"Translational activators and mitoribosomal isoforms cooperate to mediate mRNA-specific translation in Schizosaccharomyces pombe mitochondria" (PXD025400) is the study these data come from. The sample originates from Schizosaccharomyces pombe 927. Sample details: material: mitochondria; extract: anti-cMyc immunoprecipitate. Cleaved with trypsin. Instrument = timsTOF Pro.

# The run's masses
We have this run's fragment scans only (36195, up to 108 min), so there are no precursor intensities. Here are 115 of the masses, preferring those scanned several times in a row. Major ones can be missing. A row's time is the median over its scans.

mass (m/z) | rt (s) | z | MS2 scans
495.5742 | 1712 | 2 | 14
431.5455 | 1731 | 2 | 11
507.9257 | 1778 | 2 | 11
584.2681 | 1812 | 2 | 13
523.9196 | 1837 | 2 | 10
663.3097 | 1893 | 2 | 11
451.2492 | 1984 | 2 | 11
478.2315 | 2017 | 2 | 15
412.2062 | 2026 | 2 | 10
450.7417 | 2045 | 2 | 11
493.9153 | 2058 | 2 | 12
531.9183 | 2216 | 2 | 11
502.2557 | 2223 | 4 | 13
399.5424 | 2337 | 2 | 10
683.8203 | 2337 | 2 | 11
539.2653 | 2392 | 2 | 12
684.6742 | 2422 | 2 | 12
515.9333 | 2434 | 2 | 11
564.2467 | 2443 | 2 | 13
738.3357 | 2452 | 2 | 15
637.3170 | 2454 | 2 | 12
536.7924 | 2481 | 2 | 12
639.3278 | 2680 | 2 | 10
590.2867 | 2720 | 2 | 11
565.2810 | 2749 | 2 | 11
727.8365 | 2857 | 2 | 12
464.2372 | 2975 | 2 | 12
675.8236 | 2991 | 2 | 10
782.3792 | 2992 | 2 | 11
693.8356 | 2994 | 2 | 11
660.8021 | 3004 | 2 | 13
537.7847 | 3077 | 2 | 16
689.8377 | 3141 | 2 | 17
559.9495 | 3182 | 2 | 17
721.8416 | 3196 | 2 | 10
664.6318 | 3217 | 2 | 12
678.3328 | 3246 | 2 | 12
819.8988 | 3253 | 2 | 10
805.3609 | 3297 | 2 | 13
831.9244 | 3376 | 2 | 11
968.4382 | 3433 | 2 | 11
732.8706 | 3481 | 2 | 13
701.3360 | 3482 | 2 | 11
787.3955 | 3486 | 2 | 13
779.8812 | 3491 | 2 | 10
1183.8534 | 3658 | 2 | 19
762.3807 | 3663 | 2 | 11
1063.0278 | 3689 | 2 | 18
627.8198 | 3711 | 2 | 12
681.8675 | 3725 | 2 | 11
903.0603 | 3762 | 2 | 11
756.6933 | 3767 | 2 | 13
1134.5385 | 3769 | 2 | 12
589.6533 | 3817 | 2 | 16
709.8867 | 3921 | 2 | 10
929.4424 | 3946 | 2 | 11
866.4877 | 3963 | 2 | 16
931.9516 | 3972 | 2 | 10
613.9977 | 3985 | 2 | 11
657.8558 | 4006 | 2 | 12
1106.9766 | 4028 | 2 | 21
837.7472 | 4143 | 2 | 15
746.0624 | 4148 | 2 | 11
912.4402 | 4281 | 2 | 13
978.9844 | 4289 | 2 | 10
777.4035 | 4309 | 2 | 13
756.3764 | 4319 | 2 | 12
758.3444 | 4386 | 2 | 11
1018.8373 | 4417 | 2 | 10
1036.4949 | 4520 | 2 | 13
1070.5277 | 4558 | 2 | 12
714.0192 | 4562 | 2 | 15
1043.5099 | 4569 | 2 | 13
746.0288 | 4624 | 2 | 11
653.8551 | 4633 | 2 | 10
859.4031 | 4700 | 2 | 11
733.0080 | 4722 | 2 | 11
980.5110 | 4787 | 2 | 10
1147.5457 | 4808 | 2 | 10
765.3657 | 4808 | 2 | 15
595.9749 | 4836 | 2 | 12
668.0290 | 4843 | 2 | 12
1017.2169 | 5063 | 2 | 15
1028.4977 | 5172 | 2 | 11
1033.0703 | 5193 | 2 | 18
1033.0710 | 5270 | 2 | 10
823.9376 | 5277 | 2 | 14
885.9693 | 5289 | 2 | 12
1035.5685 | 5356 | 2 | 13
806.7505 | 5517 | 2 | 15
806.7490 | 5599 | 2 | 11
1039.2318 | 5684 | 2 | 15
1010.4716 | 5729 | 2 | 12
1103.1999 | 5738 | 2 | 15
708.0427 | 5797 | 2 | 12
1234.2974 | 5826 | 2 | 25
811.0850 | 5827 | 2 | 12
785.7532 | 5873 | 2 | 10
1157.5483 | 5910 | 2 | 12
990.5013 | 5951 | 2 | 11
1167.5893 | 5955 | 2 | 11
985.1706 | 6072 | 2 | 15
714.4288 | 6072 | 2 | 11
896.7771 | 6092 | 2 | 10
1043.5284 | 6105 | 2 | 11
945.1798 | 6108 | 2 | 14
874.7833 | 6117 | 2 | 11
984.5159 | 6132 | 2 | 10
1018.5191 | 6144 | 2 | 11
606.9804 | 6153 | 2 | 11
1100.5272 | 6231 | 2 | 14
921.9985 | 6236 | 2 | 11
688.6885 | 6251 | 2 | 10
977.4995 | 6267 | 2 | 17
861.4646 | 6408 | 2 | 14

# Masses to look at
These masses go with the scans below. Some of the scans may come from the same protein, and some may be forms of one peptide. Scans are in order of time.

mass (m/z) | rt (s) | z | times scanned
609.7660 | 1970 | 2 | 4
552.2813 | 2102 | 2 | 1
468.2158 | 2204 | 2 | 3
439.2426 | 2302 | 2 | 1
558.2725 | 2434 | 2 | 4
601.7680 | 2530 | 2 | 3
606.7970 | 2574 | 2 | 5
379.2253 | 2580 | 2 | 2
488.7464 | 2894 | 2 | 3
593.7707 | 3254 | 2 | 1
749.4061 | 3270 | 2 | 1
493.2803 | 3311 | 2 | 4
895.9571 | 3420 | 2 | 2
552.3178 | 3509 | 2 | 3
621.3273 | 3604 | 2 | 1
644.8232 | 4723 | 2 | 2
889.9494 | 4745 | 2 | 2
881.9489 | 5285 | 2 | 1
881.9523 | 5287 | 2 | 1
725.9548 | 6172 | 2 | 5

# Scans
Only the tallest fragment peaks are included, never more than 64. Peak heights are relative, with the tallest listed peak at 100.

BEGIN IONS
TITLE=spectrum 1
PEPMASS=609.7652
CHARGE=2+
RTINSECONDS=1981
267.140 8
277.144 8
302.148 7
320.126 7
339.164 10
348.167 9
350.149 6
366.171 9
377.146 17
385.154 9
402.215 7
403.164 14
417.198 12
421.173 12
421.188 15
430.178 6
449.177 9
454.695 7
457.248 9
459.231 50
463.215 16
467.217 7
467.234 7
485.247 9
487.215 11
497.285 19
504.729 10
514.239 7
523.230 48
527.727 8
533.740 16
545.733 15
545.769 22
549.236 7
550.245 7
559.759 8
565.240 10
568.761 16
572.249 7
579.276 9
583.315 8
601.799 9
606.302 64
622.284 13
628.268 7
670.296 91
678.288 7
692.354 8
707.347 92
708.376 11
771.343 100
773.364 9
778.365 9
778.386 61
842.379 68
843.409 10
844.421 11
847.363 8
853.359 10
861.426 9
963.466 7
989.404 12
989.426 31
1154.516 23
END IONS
Top hit: GATM[Oxidation]ATFGGM[Oxidation]SR - 99%
Source protein: Enoyl-[acyl-carrier-protein] reductase, mitochondrial (etr1, Q10488)
Peak assignments:
523.230 y5+
670.296 y6+
771.343 y7+
842.379 y8+
989.426 y9+
545.733 y10++
377.146 b4+
549.236 b6+
449.177 y4-NH3+
459.231 y5-CH4SO+
606.302 y6-CH4SO+
707.347 y7-CH4SO+
778.386 y8-CH4SO+
572.249 y11-H2O++
430.178 b5-H2O+
678.288 b7-H2O+
320.126 internal ATM[Oxidation]
421.173 internal TM[Oxidation]AT

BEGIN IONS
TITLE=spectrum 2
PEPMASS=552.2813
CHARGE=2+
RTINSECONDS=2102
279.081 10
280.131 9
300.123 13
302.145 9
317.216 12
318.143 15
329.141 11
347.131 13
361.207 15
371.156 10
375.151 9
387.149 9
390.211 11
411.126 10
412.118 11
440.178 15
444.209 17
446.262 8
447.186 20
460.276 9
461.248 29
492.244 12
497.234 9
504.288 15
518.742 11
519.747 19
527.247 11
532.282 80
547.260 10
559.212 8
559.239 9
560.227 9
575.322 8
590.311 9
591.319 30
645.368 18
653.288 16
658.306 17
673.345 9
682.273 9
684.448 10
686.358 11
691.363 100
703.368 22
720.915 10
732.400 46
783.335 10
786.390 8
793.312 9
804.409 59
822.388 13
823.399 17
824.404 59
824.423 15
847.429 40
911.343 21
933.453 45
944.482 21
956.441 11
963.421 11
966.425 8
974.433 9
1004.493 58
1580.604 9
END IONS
Top hit: VAETENVDVK - 98%
Source protein: GrpE protein homolog, mitochondrial (mge1, O43047)
Peak assignments:
361.207 y3+
460.276 y4+
703.368 y6+
804.409 y7+
933.453 y8+
1004.493 y9+
786.390 y7-H2O+
Likely co-fragmented peptide: TGPDSLAAQSR/2 at m/z 551.78, with b4+ 371.156, y3+ 390.211, y4+ 461.248, y5+ 532.282, y6+ 645.368, y7+ 732.400, y8+ 847.429, y9+ 944.482

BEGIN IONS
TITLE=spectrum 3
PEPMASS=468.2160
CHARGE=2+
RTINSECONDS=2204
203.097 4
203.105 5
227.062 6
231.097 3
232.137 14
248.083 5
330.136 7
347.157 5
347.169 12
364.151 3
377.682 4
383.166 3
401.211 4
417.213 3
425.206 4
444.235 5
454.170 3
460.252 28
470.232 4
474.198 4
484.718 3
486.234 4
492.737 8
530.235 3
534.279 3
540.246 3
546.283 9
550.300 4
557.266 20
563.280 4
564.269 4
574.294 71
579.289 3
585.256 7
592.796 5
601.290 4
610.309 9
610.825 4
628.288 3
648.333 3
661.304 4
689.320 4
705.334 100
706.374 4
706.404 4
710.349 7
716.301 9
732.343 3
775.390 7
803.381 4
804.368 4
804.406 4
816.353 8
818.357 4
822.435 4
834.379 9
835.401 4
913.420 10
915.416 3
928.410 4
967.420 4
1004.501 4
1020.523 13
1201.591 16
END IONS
Top hit: TEMNIDGR - 99%
Source protein: Enoyl-[acyl-carrier-protein] reductase, mitochondrial (etr1, Q10488)
Peak assignments:
232.137 y2+
347.169 y3+
460.252 y4+
574.294 y5+
705.334 y6+
834.379 y7+
231.097 b2+
330.136 y3-NH3+
557.266 y5-NH3+
816.353 y7-H2O+
203.105 a2+
474.198 internal MNID

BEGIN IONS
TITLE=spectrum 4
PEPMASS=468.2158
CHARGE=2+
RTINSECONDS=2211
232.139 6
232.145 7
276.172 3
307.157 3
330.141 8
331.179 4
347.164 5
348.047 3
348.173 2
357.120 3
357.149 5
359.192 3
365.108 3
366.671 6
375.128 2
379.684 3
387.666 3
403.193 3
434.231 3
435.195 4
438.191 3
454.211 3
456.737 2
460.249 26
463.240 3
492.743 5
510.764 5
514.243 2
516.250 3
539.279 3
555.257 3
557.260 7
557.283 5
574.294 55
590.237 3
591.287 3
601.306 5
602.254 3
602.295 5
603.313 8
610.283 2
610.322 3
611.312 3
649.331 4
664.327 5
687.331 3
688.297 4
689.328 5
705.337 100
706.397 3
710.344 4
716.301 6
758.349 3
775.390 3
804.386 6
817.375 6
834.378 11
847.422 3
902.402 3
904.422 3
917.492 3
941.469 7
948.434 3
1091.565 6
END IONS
The same precursor as scan 3 and at about the same time. Shared peaks include scan 3's y2+, y3+, y4+, y5+, y6+ and y7+.
Top hit: TEMNIDGR - 99%
Source protein: Enoyl-[acyl-carrier-protein] reductase, mitochondrial (etr1, Q10488)
Peak assignments:
232.139 y2+
347.164 y3+
460.249 y4+
574.294 y5+
705.337 y6+
834.378 y7+
330.141 y3-NH3+
557.260 y5-NH3+
687.331 y6-H2O+
688.297 y6-NH3+

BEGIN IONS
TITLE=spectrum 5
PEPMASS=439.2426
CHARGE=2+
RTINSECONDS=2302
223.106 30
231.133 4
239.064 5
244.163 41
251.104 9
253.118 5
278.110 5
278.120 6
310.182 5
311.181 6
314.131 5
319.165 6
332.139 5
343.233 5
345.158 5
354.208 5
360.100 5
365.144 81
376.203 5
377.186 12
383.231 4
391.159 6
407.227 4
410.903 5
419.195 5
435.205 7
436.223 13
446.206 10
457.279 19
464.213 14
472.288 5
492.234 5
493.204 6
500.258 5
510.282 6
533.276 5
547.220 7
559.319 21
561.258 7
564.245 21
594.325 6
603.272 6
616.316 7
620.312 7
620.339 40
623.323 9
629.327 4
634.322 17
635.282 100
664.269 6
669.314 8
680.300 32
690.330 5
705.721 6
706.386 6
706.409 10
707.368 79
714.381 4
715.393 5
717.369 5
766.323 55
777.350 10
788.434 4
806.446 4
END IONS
Top hit: AVSYNVPK - 99%
Source protein: Enoyl-[acyl-carrier-protein] reductase, mitochondrial (etr1, Q10488)
Peak assignments:
244.163 y2+
343.233 y3+
457.279 y4+
620.339 y5+
707.368 y6+
806.446 y7+
634.322 b6+
788.434 y7-H2O+
616.316 b6-H2O+
365.144 internal SYN
464.213 internal VSYN

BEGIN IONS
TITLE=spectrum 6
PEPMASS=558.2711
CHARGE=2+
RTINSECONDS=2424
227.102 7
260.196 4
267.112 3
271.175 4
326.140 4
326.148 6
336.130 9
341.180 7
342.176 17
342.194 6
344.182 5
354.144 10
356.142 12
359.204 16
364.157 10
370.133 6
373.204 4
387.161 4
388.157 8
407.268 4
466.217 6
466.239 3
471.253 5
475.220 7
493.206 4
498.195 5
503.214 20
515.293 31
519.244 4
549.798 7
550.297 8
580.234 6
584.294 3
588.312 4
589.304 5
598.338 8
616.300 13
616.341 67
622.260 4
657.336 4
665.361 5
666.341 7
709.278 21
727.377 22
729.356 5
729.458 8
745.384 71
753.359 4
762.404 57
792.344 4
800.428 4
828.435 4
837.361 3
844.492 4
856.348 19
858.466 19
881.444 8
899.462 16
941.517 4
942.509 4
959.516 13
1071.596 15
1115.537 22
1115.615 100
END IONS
Top hit: SEHPEEFLK - 99%
Source protein: Enoyl-[acyl-carrier-protein] reductase, mitochondrial (etr1, Q10488)
Peak assignments:
260.196 y2+
407.268 y3+
665.361 y5+
762.404 y6+
899.462 y7+
354.144 b3+
580.234 b5+
709.278 b6+
856.348 b7+
745.384 y6-NH3+
881.444 y7-H2O+
336.130 b3-H2O+
326.148 a3+
1115.537 precursor+
493.206 internal EHPE
503.214 internal PEEF
519.244 internal EEFL
616.300 internal PEEFL

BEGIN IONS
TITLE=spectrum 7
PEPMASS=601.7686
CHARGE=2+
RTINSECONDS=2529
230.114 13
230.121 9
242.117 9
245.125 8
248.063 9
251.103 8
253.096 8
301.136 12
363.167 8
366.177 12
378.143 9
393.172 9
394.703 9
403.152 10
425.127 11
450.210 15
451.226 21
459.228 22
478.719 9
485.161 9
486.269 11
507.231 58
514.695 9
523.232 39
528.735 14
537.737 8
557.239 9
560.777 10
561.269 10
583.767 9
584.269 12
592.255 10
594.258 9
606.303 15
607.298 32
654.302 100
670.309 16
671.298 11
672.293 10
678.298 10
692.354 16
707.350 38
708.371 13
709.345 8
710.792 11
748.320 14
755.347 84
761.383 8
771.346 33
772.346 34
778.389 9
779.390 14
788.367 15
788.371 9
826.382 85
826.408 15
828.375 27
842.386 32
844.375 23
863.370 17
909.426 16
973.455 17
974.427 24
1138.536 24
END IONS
Relative to scan 1, this peptide measures about 15.99 Da lighter. Moved by the same mass, divided by the ion's charge: scan 1's y5+ to 507.231, y6+ to 654.302, y7+ to 755.347, y8+ to 826.382, y10++ to 537.737.
Top hit: GATM[Oxidation]ATFGGMSR - 99%
Source protein: Enoyl-[acyl-carrier-protein] reductase, mitochondrial (etr1, Q10488)
Peak assignments:
450.210 y4+
507.231 y5+
654.302 y6+
755.347 y7+
826.382 y8+
537.737 y10++
230.114 b3+
245.125 y2-NH3+
909.426 y9-CH4SO+
528.735 y10-H2O++
678.298 b7-H2O+
363.167 internal TFGG

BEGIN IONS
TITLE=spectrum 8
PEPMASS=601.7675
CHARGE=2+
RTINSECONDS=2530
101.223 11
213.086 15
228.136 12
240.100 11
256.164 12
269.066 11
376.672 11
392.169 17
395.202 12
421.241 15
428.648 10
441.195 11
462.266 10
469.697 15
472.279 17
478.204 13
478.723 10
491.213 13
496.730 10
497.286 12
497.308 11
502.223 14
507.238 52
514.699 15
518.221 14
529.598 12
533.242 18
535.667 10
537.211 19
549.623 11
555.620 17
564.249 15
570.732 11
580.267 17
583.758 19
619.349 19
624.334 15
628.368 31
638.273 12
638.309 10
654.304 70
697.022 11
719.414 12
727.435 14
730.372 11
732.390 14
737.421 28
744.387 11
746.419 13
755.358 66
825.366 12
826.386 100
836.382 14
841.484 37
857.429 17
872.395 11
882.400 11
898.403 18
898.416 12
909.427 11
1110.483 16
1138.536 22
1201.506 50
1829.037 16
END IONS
Same precursor as scan 7 and at about the same time. Recurring here: scan 7's y5+, y6+, y7+ and y8+.
Top hit: GATM[Oxidation]ATFGGMSR - 90%
Source protein: Enoyl-[acyl-carrier-protein] reductase, mitochondrial (etr1, Q10488)
Peak assignments:
507.238 y5+
654.304 y6+
755.358 y7+
826.386 y8+
909.427 y9-CH4SO+
478.204 y9-H2O++
564.249 y11-H2O++

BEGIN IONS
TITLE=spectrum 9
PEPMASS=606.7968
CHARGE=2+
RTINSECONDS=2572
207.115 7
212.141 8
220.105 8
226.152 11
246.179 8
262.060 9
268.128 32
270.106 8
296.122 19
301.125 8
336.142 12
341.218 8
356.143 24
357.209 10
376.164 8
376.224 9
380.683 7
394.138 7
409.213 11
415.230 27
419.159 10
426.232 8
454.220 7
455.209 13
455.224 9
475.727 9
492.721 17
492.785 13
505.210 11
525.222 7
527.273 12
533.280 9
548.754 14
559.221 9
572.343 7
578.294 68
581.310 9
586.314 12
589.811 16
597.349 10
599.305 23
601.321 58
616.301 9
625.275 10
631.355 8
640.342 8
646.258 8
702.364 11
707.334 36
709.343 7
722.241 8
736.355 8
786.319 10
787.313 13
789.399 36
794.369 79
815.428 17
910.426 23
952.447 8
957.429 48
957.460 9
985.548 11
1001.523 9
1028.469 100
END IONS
Top hit: AIAYSEYGNPK - 99%
Source protein: Enoyl-[acyl-carrier-protein] reductase, mitochondrial (etr1, Q10488)
Peak assignments:
415.230 y4+
578.294 y5+
707.334 y6+
794.369 y7+
957.429 y8+
1028.469 y9+

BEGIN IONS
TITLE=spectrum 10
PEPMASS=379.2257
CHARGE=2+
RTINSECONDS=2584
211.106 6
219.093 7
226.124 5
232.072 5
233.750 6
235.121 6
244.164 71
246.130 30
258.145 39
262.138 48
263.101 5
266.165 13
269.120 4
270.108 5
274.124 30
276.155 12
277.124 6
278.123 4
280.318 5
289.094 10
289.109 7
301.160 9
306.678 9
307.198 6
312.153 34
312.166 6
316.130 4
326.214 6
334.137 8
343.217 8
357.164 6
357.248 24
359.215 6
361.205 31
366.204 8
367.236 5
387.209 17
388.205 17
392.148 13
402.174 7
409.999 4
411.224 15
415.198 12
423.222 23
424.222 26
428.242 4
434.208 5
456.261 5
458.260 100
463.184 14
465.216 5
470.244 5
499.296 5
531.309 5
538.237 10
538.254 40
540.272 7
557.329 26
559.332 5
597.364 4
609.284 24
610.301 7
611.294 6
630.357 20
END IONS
Top hit: SLVPVDK - 98%
Source protein: Enoyl-[acyl-carrier-protein] reductase, mitochondrial (etr1, Q10488)
Peak assignments:
262.138 y2+
361.205 y3+
458.260 y4+
557.329 y5+
312.153 internal PVD
411.224 internal VPVD

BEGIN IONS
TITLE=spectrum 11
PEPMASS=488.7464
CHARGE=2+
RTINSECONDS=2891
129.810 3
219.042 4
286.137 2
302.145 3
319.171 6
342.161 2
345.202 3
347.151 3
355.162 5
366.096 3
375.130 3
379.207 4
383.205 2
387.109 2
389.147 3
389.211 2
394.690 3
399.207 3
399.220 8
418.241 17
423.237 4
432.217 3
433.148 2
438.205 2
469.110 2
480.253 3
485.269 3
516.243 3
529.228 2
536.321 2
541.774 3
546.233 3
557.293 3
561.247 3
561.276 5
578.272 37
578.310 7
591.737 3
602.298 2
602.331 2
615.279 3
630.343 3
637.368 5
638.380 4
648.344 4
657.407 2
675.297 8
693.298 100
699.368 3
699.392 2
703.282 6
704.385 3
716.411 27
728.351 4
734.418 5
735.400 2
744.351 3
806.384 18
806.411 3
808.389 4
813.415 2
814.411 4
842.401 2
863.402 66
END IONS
Top hit: LGIDC[Carbamidomethyl]VSGR - 99%
Source protein: Enoyl-[acyl-carrier-protein] reductase, mitochondrial (etr1, Q10488)
Peak assignments:
319.171 y3+
418.241 y4+
578.272 y5+
693.298 y6+
347.151 y6++
806.384 y7+
863.402 y8+
399.220 b4+
302.145 y3-NH3+
561.247 y5-NH3+
394.690 y7-H2O++
286.137 internal GID
375.130 internal DC[Carbamidomethyl]V
389.147 internal IDC[Carbamidomethyl]

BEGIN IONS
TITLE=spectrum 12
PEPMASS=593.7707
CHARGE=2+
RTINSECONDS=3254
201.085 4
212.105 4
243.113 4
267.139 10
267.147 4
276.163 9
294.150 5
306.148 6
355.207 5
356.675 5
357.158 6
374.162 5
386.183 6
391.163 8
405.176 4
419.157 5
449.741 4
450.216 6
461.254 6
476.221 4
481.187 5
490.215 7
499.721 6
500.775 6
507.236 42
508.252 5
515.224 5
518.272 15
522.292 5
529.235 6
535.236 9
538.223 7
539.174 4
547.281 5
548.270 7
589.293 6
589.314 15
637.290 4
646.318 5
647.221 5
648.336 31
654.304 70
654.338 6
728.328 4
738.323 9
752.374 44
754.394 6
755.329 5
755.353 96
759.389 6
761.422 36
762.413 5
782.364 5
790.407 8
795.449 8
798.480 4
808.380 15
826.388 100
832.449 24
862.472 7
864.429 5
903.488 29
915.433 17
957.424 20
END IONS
Compared with scan 8, the neutral mass is about 15.99 Da lighter. Recurring here: that scan's y5+, y6+, y7+ and y8+.
Top hit: GATMATFGGMSR - 99%
Source protein: Enoyl-[acyl-carrier-protein] reductase, mitochondrial (etr1, Q10488)
Peak assignments:
450.216 y4+
507.236 y5+
654.304 y6+
755.353 y7+
826.388 y8+
957.424 y9+
490.215 y5-NH3+
738.323 y7-NH3+
808.380 y8-H2O+
212.105 b3-H2O+
515.224 b6-H2O+
306.148 internal TFG

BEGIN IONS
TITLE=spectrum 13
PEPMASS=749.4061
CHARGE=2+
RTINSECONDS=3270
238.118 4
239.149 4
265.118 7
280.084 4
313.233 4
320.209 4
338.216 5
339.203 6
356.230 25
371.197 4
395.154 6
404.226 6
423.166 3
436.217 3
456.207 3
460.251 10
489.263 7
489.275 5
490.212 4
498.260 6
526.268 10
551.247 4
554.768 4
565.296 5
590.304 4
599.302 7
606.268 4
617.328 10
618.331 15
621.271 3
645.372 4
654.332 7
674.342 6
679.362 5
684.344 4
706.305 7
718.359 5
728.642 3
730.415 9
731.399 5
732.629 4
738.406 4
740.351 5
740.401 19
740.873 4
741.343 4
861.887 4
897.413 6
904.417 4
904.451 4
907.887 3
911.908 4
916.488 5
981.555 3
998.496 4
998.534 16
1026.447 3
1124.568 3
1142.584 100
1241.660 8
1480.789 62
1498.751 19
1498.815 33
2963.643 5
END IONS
Top hit: QKVPEWIQGGEVK - 99%
Source protein: Enoyl-[acyl-carrier-protein] reductase, mitochondrial (etr1, Q10488)
Peak assignments:
489.263 y5+
617.328 y6+
730.415 y7+
916.488 y8+
1142.584 y10+
1241.660 y11+
356.230 b3+
1124.568 y10-H2O+
239.149 b2-H2O+
338.216 b3-H2O+
339.203 b3-NH3+
565.296 b5-NH3+
740.401 precursor-H2O++
526.268 internal PEWI

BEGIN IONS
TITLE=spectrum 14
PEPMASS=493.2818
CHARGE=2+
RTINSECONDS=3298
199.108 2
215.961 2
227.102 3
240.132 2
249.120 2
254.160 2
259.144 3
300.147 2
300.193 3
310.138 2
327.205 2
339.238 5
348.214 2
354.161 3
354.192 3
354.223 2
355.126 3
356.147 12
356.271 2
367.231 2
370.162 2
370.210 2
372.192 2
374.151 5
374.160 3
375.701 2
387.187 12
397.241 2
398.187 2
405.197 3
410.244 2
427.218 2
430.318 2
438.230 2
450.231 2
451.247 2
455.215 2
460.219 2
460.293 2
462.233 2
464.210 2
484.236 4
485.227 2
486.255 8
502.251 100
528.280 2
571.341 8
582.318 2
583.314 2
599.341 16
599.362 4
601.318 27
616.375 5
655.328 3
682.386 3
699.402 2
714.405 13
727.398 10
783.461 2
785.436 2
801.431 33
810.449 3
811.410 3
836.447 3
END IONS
Top hit: ALSIVPEEK - 99%
Source protein: GrpE protein homolog, mitochondrial (mge1, O43047)
Peak assignments:
405.197 y3+
502.251 y4+
601.318 y5+
714.405 y6+
801.431 y7+
387.187 y3-H2O+
484.236 y4-H2O+
485.227 y4-NH3+
583.314 y5-H2O+
367.231 b4-H2O+
199.108 internal PE-CO
227.102 internal PE
300.193 internal SIV
356.147 internal PEE
397.241 internal SIVP
455.215 internal VPEE

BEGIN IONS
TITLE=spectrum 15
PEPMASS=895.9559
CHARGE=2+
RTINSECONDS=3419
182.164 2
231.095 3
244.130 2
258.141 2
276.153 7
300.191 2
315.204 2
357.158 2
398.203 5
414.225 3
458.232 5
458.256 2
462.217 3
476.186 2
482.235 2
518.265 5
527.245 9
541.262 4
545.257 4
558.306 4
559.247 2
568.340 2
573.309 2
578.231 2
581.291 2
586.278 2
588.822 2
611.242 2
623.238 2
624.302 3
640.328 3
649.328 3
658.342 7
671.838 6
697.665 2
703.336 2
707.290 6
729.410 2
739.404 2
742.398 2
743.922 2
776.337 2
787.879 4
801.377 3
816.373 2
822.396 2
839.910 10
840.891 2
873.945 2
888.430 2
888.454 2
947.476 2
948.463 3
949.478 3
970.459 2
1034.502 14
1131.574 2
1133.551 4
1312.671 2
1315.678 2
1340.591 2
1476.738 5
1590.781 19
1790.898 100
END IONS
Top hit: TVNTELVSLKEDADEK - 99%
Source protein: Enoyl-[acyl-carrier-protein] reductase, mitochondrial (etr1, Q10488)
Peak assignments:
276.153 y2+
462.217 y4+
947.476 y8+
1034.502 y9+
1133.551 y10+
1476.738 y13+
1590.781 y14+
545.257 b5+
658.342 b6+
258.141 y2-H2O+
559.247 y5-H2O+
816.373 y7-H2O+
398.203 b4-H2O+
527.245 b5-H2O+
640.328 b6-H2O+
739.404 b7-H2O+
1312.671 b12-NH3+
1790.898 precursor+
300.191 internal LVS
458.256 internal SLKE

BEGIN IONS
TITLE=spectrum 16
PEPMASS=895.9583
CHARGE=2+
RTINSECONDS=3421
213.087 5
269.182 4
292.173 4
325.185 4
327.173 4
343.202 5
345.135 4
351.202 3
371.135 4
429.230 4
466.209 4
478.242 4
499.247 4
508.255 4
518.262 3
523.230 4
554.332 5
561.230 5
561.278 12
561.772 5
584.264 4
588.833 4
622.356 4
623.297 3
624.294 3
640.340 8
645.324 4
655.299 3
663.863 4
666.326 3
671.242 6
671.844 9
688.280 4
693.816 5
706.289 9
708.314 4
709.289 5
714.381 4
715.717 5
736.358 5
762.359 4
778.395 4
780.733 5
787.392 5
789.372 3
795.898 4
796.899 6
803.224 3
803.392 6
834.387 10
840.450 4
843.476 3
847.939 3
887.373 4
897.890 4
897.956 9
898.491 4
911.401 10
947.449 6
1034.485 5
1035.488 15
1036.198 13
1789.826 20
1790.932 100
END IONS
Top hit: TVNTELVSLKEDADEK - 90%
Source protein: Enoyl-[acyl-carrier-protein] reductase, mitochondrial (etr1, Q10488)
Peak assignments:
706.289 y6+
834.387 y7+
947.449 y8+
1034.485 y9+
795.898 y14++
688.280 y6-H2O+
787.392 y14-NH3++
640.340 b6-H2O+

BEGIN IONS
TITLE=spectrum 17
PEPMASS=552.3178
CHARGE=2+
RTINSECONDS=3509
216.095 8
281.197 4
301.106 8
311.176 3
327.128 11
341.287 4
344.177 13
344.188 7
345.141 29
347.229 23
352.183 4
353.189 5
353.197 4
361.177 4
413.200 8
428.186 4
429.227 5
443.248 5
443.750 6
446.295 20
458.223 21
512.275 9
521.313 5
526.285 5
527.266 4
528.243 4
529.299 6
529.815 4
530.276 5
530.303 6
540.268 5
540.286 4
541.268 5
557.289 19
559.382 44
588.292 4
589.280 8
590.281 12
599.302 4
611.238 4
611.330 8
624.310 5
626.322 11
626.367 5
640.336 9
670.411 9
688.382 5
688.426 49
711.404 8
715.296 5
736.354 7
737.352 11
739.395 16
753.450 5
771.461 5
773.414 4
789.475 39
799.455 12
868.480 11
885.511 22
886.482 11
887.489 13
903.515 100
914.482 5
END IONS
Against scan 15, this peptide measures about 687.28 Da lighter. Shifted by that mass: scan 15's y9+ to 347.229 (y3+ here), y13+ to 789.475 (y7+ here), y14+ to 903.515 (y8+ here).
Top hit: TVNTELVSLK - 99%
Source protein: Enoyl-[acyl-carrier-protein] reductase, mitochondrial (etr1, Q10488)
Peak assignments:
347.229 y3+
446.295 y4+
559.382 y5+
688.426 y6+
789.475 y7+
903.515 y8+
670.411 y6-H2O+
771.461 y7-H2O+
885.511 y8-H2O+
886.482 y8-NH3+
443.750 y8-NH3++
640.336 b6-H2O+
739.395 b7-H2O+
327.128 internal NTE-H2O
345.141 internal NTE
443.248 internal TELV
458.223 internal NTEL

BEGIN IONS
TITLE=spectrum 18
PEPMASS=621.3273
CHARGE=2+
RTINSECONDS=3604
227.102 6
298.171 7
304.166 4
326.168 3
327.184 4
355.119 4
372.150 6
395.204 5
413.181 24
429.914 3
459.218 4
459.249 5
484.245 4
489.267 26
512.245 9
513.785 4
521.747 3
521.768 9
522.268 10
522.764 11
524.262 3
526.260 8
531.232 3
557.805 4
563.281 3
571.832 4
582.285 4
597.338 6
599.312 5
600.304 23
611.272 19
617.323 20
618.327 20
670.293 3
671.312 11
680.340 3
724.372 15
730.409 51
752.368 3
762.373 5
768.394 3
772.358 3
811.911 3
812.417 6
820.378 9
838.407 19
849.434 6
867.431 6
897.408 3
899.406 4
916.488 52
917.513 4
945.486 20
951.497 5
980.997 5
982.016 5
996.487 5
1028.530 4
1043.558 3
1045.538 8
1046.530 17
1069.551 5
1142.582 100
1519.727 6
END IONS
Compared with scan 13, this peptide measures about 256.16 Da lighter. The peaks in common include scan 13's y5+, y6+, y7+, y8+ and y10+.
Top hit: VPEWIQGGEVK - 99%
Source protein: Enoyl-[acyl-carrier-protein] reductase, mitochondrial (etr1, Q10488)
Peak assignments:
489.267 y5+
617.323 y6+
730.409 y7+
916.488 y8+
1045.538 y9+
1142.582 y10+
326.168 b3+
512.245 b4+
867.431 b8+
996.487 b9+
599.312 y6-H2O+
600.304 y6-NH3+
563.281 y10-NH3++
849.434 b8-H2O+
298.171 a3+
227.102 internal PE
372.150 internal QGGE
413.181 internal PEW

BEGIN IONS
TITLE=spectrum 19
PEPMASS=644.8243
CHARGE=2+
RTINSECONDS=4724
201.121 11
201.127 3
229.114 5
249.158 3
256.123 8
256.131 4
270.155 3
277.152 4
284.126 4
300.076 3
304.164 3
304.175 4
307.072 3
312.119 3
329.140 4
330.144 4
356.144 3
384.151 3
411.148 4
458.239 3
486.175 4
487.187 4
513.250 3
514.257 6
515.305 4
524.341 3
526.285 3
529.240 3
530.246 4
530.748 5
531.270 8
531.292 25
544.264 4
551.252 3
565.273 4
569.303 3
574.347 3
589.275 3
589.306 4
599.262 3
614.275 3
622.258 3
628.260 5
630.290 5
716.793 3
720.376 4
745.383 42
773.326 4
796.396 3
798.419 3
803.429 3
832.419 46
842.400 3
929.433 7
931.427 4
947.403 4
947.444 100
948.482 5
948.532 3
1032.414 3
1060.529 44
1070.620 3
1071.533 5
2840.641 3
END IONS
Top hit: DLLDSVDNLER - 99%
Source protein: GrpE protein homolog, mitochondrial (mge1, O43047)
Peak assignments:
304.164 y2+
531.292 y4+
745.383 y6+
832.419 y7+
947.444 y8+
1060.529 y9+
229.114 b2+
544.264 b5+
514.257 y4-NH3+
929.433 y8-H2O+
201.121 a2+

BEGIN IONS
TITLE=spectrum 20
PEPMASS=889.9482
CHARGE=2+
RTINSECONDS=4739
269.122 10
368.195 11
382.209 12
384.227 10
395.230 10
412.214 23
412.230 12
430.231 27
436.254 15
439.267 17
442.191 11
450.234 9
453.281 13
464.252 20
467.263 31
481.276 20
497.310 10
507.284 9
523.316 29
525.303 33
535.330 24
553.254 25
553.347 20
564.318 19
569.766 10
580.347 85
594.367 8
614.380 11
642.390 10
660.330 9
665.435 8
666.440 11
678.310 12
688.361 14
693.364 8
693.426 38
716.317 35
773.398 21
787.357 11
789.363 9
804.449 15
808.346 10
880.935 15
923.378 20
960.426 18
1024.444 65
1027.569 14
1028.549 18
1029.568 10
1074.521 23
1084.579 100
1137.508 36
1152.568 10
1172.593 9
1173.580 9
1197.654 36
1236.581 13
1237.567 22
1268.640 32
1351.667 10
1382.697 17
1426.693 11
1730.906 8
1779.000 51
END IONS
Top hit: SLGATIVITDEELM[Oxidation]DR - 90%
Source protein: Enoyl-[acyl-carrier-protein] reductase, mitochondrial (etr1, Q10488)
Peak assignments:
808.346 y6+
923.378 y7+
1024.444 y8+
1137.508 y9+
1236.581 y10+
430.231 b5+
642.390 b7+
960.426 y8-CH4SO+
412.214 b5-H2O+
525.303 b6-H2O+
880.935 precursor-H2O++

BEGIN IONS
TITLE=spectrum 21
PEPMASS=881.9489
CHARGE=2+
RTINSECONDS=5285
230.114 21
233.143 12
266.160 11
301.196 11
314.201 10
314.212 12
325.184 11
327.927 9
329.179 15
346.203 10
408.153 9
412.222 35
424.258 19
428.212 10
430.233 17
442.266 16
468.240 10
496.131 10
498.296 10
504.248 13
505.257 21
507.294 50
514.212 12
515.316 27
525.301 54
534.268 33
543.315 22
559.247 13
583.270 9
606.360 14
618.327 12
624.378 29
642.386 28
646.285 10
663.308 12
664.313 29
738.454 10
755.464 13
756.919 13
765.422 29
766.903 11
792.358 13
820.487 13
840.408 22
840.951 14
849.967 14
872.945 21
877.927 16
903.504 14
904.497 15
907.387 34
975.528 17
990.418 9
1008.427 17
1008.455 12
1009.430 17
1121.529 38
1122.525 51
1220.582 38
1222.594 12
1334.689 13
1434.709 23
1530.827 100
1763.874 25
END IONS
Against scan 20, this peptide measures about 16.00 Da lighter. Recurring here: scan 20's b5+ and b7+. Moved by the same mass: scan 20's y6+ to 792.358, y7+ to 907.387, y8+ to 1008.427, y9+ to 1121.529, y10+ to 1220.582.
Top hit: SLGATIVITDEELMDR - 99%
Source protein: Enoyl-[acyl-carrier-protein] reductase, mitochondrial (etr1, Q10488)
Peak assignments:
534.268 y4+
663.308 y5+
792.358 y6+
907.387 y7+
1008.427 y8+
1121.529 y9+
1220.582 y10+
1434.709 y12+
329.179 b4+
430.233 b5+
543.315 b6+
642.386 b7+
755.464 b8+
646.285 y5-NH3+
990.418 y8-H2O+
412.222 b5-H2O+
525.301 b6-H2O+
624.378 b7-H2O+
515.316 a6+
872.945 precursor-H2O++
230.114 internal GAT
1009.430 y8+ M+1
1122.525 y9+ M+1

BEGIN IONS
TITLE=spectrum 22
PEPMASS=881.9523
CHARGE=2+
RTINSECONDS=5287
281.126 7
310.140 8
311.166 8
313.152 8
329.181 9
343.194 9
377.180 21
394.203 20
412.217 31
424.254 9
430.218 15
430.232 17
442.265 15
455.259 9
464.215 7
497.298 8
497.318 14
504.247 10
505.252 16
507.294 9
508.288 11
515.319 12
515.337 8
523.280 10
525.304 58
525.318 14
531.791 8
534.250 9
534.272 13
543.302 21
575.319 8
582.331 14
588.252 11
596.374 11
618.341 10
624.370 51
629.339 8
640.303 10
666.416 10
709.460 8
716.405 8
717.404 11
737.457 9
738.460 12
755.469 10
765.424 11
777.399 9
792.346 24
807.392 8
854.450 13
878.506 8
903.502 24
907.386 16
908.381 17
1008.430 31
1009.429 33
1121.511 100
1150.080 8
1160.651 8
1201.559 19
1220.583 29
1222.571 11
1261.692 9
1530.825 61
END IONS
Same precursor as scan 21 and at about the same time. Shared peaks include that scan's b5+, b8+, y4+, y6+, y7+, y8+, y9+ and y10+.
Top hit: SLGATIVITDEELMDR - 99%
Source protein: Enoyl-[acyl-carrier-protein] reductase, mitochondrial (etr1, Q10488)
Peak assignments:
534.272 y4+
792.346 y6+
907.386 y7+
1008.430 y8+
1121.511 y9+
1220.583 y10+
329.181 b4+
430.232 b5+
755.469 b8+
311.166 b4-H2O+
412.217 b5-H2O+
525.304 b6-H2O+
624.370 b7-H2O+
737.457 b8-H2O+
1009.429 y8+ M+1

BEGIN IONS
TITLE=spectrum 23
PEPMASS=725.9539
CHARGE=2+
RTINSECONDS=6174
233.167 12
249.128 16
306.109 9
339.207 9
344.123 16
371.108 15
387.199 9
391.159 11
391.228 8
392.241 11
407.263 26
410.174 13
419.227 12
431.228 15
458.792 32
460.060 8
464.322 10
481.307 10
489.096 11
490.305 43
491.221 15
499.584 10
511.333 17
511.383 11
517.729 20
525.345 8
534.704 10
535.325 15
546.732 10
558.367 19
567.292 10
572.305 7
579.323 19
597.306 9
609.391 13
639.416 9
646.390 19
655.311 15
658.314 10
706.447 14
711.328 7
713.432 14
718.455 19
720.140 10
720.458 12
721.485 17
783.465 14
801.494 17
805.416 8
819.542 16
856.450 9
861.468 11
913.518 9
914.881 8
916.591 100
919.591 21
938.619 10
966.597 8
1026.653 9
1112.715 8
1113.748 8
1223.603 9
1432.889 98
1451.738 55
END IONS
Top hit: QPLPVPVSLLIFK - 90%
Source protein: Enoyl-[acyl-carrier-protein] reductase, mitochondrial (etr1, Q10488)
Peak assignments:
407.263 y3+
720.458 y6+
819.542 y7+
916.591 y8+
458.792 y8++
1112.715 y10+
339.207 b3+
535.325 b5+
419.227 b4-NH3+
713.432 b7-H2O+
1026.653 b10-H2O+

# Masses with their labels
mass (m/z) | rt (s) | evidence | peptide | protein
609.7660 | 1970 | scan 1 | GATM[Oxidation]ATFGGM[Oxidation]SR | etr1
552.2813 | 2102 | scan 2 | VAETENVDVK | mge1
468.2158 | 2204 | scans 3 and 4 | TEMNIDGR | etr1
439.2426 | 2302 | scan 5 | AVSYNVPK | etr1
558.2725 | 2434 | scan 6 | SEHPEEFLK | etr1
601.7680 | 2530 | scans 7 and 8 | GATM[Oxidation]ATFGGMSR | etr1
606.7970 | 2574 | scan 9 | AIAYSEYGNPK | etr1
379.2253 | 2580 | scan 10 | SLVPVDK | etr1
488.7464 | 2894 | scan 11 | LGIDC[Carbamidomethyl]VSGR | etr1
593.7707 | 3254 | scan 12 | GATMATFGGMSR | etr1
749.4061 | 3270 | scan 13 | QKVPEWIQGGEVK | etr1
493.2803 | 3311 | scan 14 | ALSIVPEEK | mge1
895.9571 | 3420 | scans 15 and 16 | TVNTELVSLKEDADEK | etr1
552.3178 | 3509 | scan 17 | TVNTELVSLK | etr1
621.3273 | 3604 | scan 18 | VPEWIQGGEVK | etr1
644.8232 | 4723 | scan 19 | DLLDSVDNLER | mge1
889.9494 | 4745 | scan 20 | SLGATIVITDEELM[Oxidation]DR | etr1
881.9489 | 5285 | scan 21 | SLGATIVITDEELMDR | etr1
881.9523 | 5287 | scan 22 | SLGATIVITDEELMDR | etr1
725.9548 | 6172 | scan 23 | QPLPVPVSLLIFK | etr1

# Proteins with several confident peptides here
- Scans 1, 3, 4, 5, 6, 7, 8, 9, 10, 11, 12, 13, 15, 16, 17, 18, 20, 21, 22 and 23: 13 peptides of Enoyl-[acyl-carrier-protein] reductase, mitochondrial (etr1, Q10488). These scans cover residues 23-33, 38-45, 128-142, 220-235, 240-261, 273-297, 311-319 and 335-350 of its 372 residues.
- Scans 2, 14 and 19: 3 peptides of GrpE protein homolog, mitochondrial (mge1, O43047). These scans cover residues 45-54 and 113-132 of its 223 residues.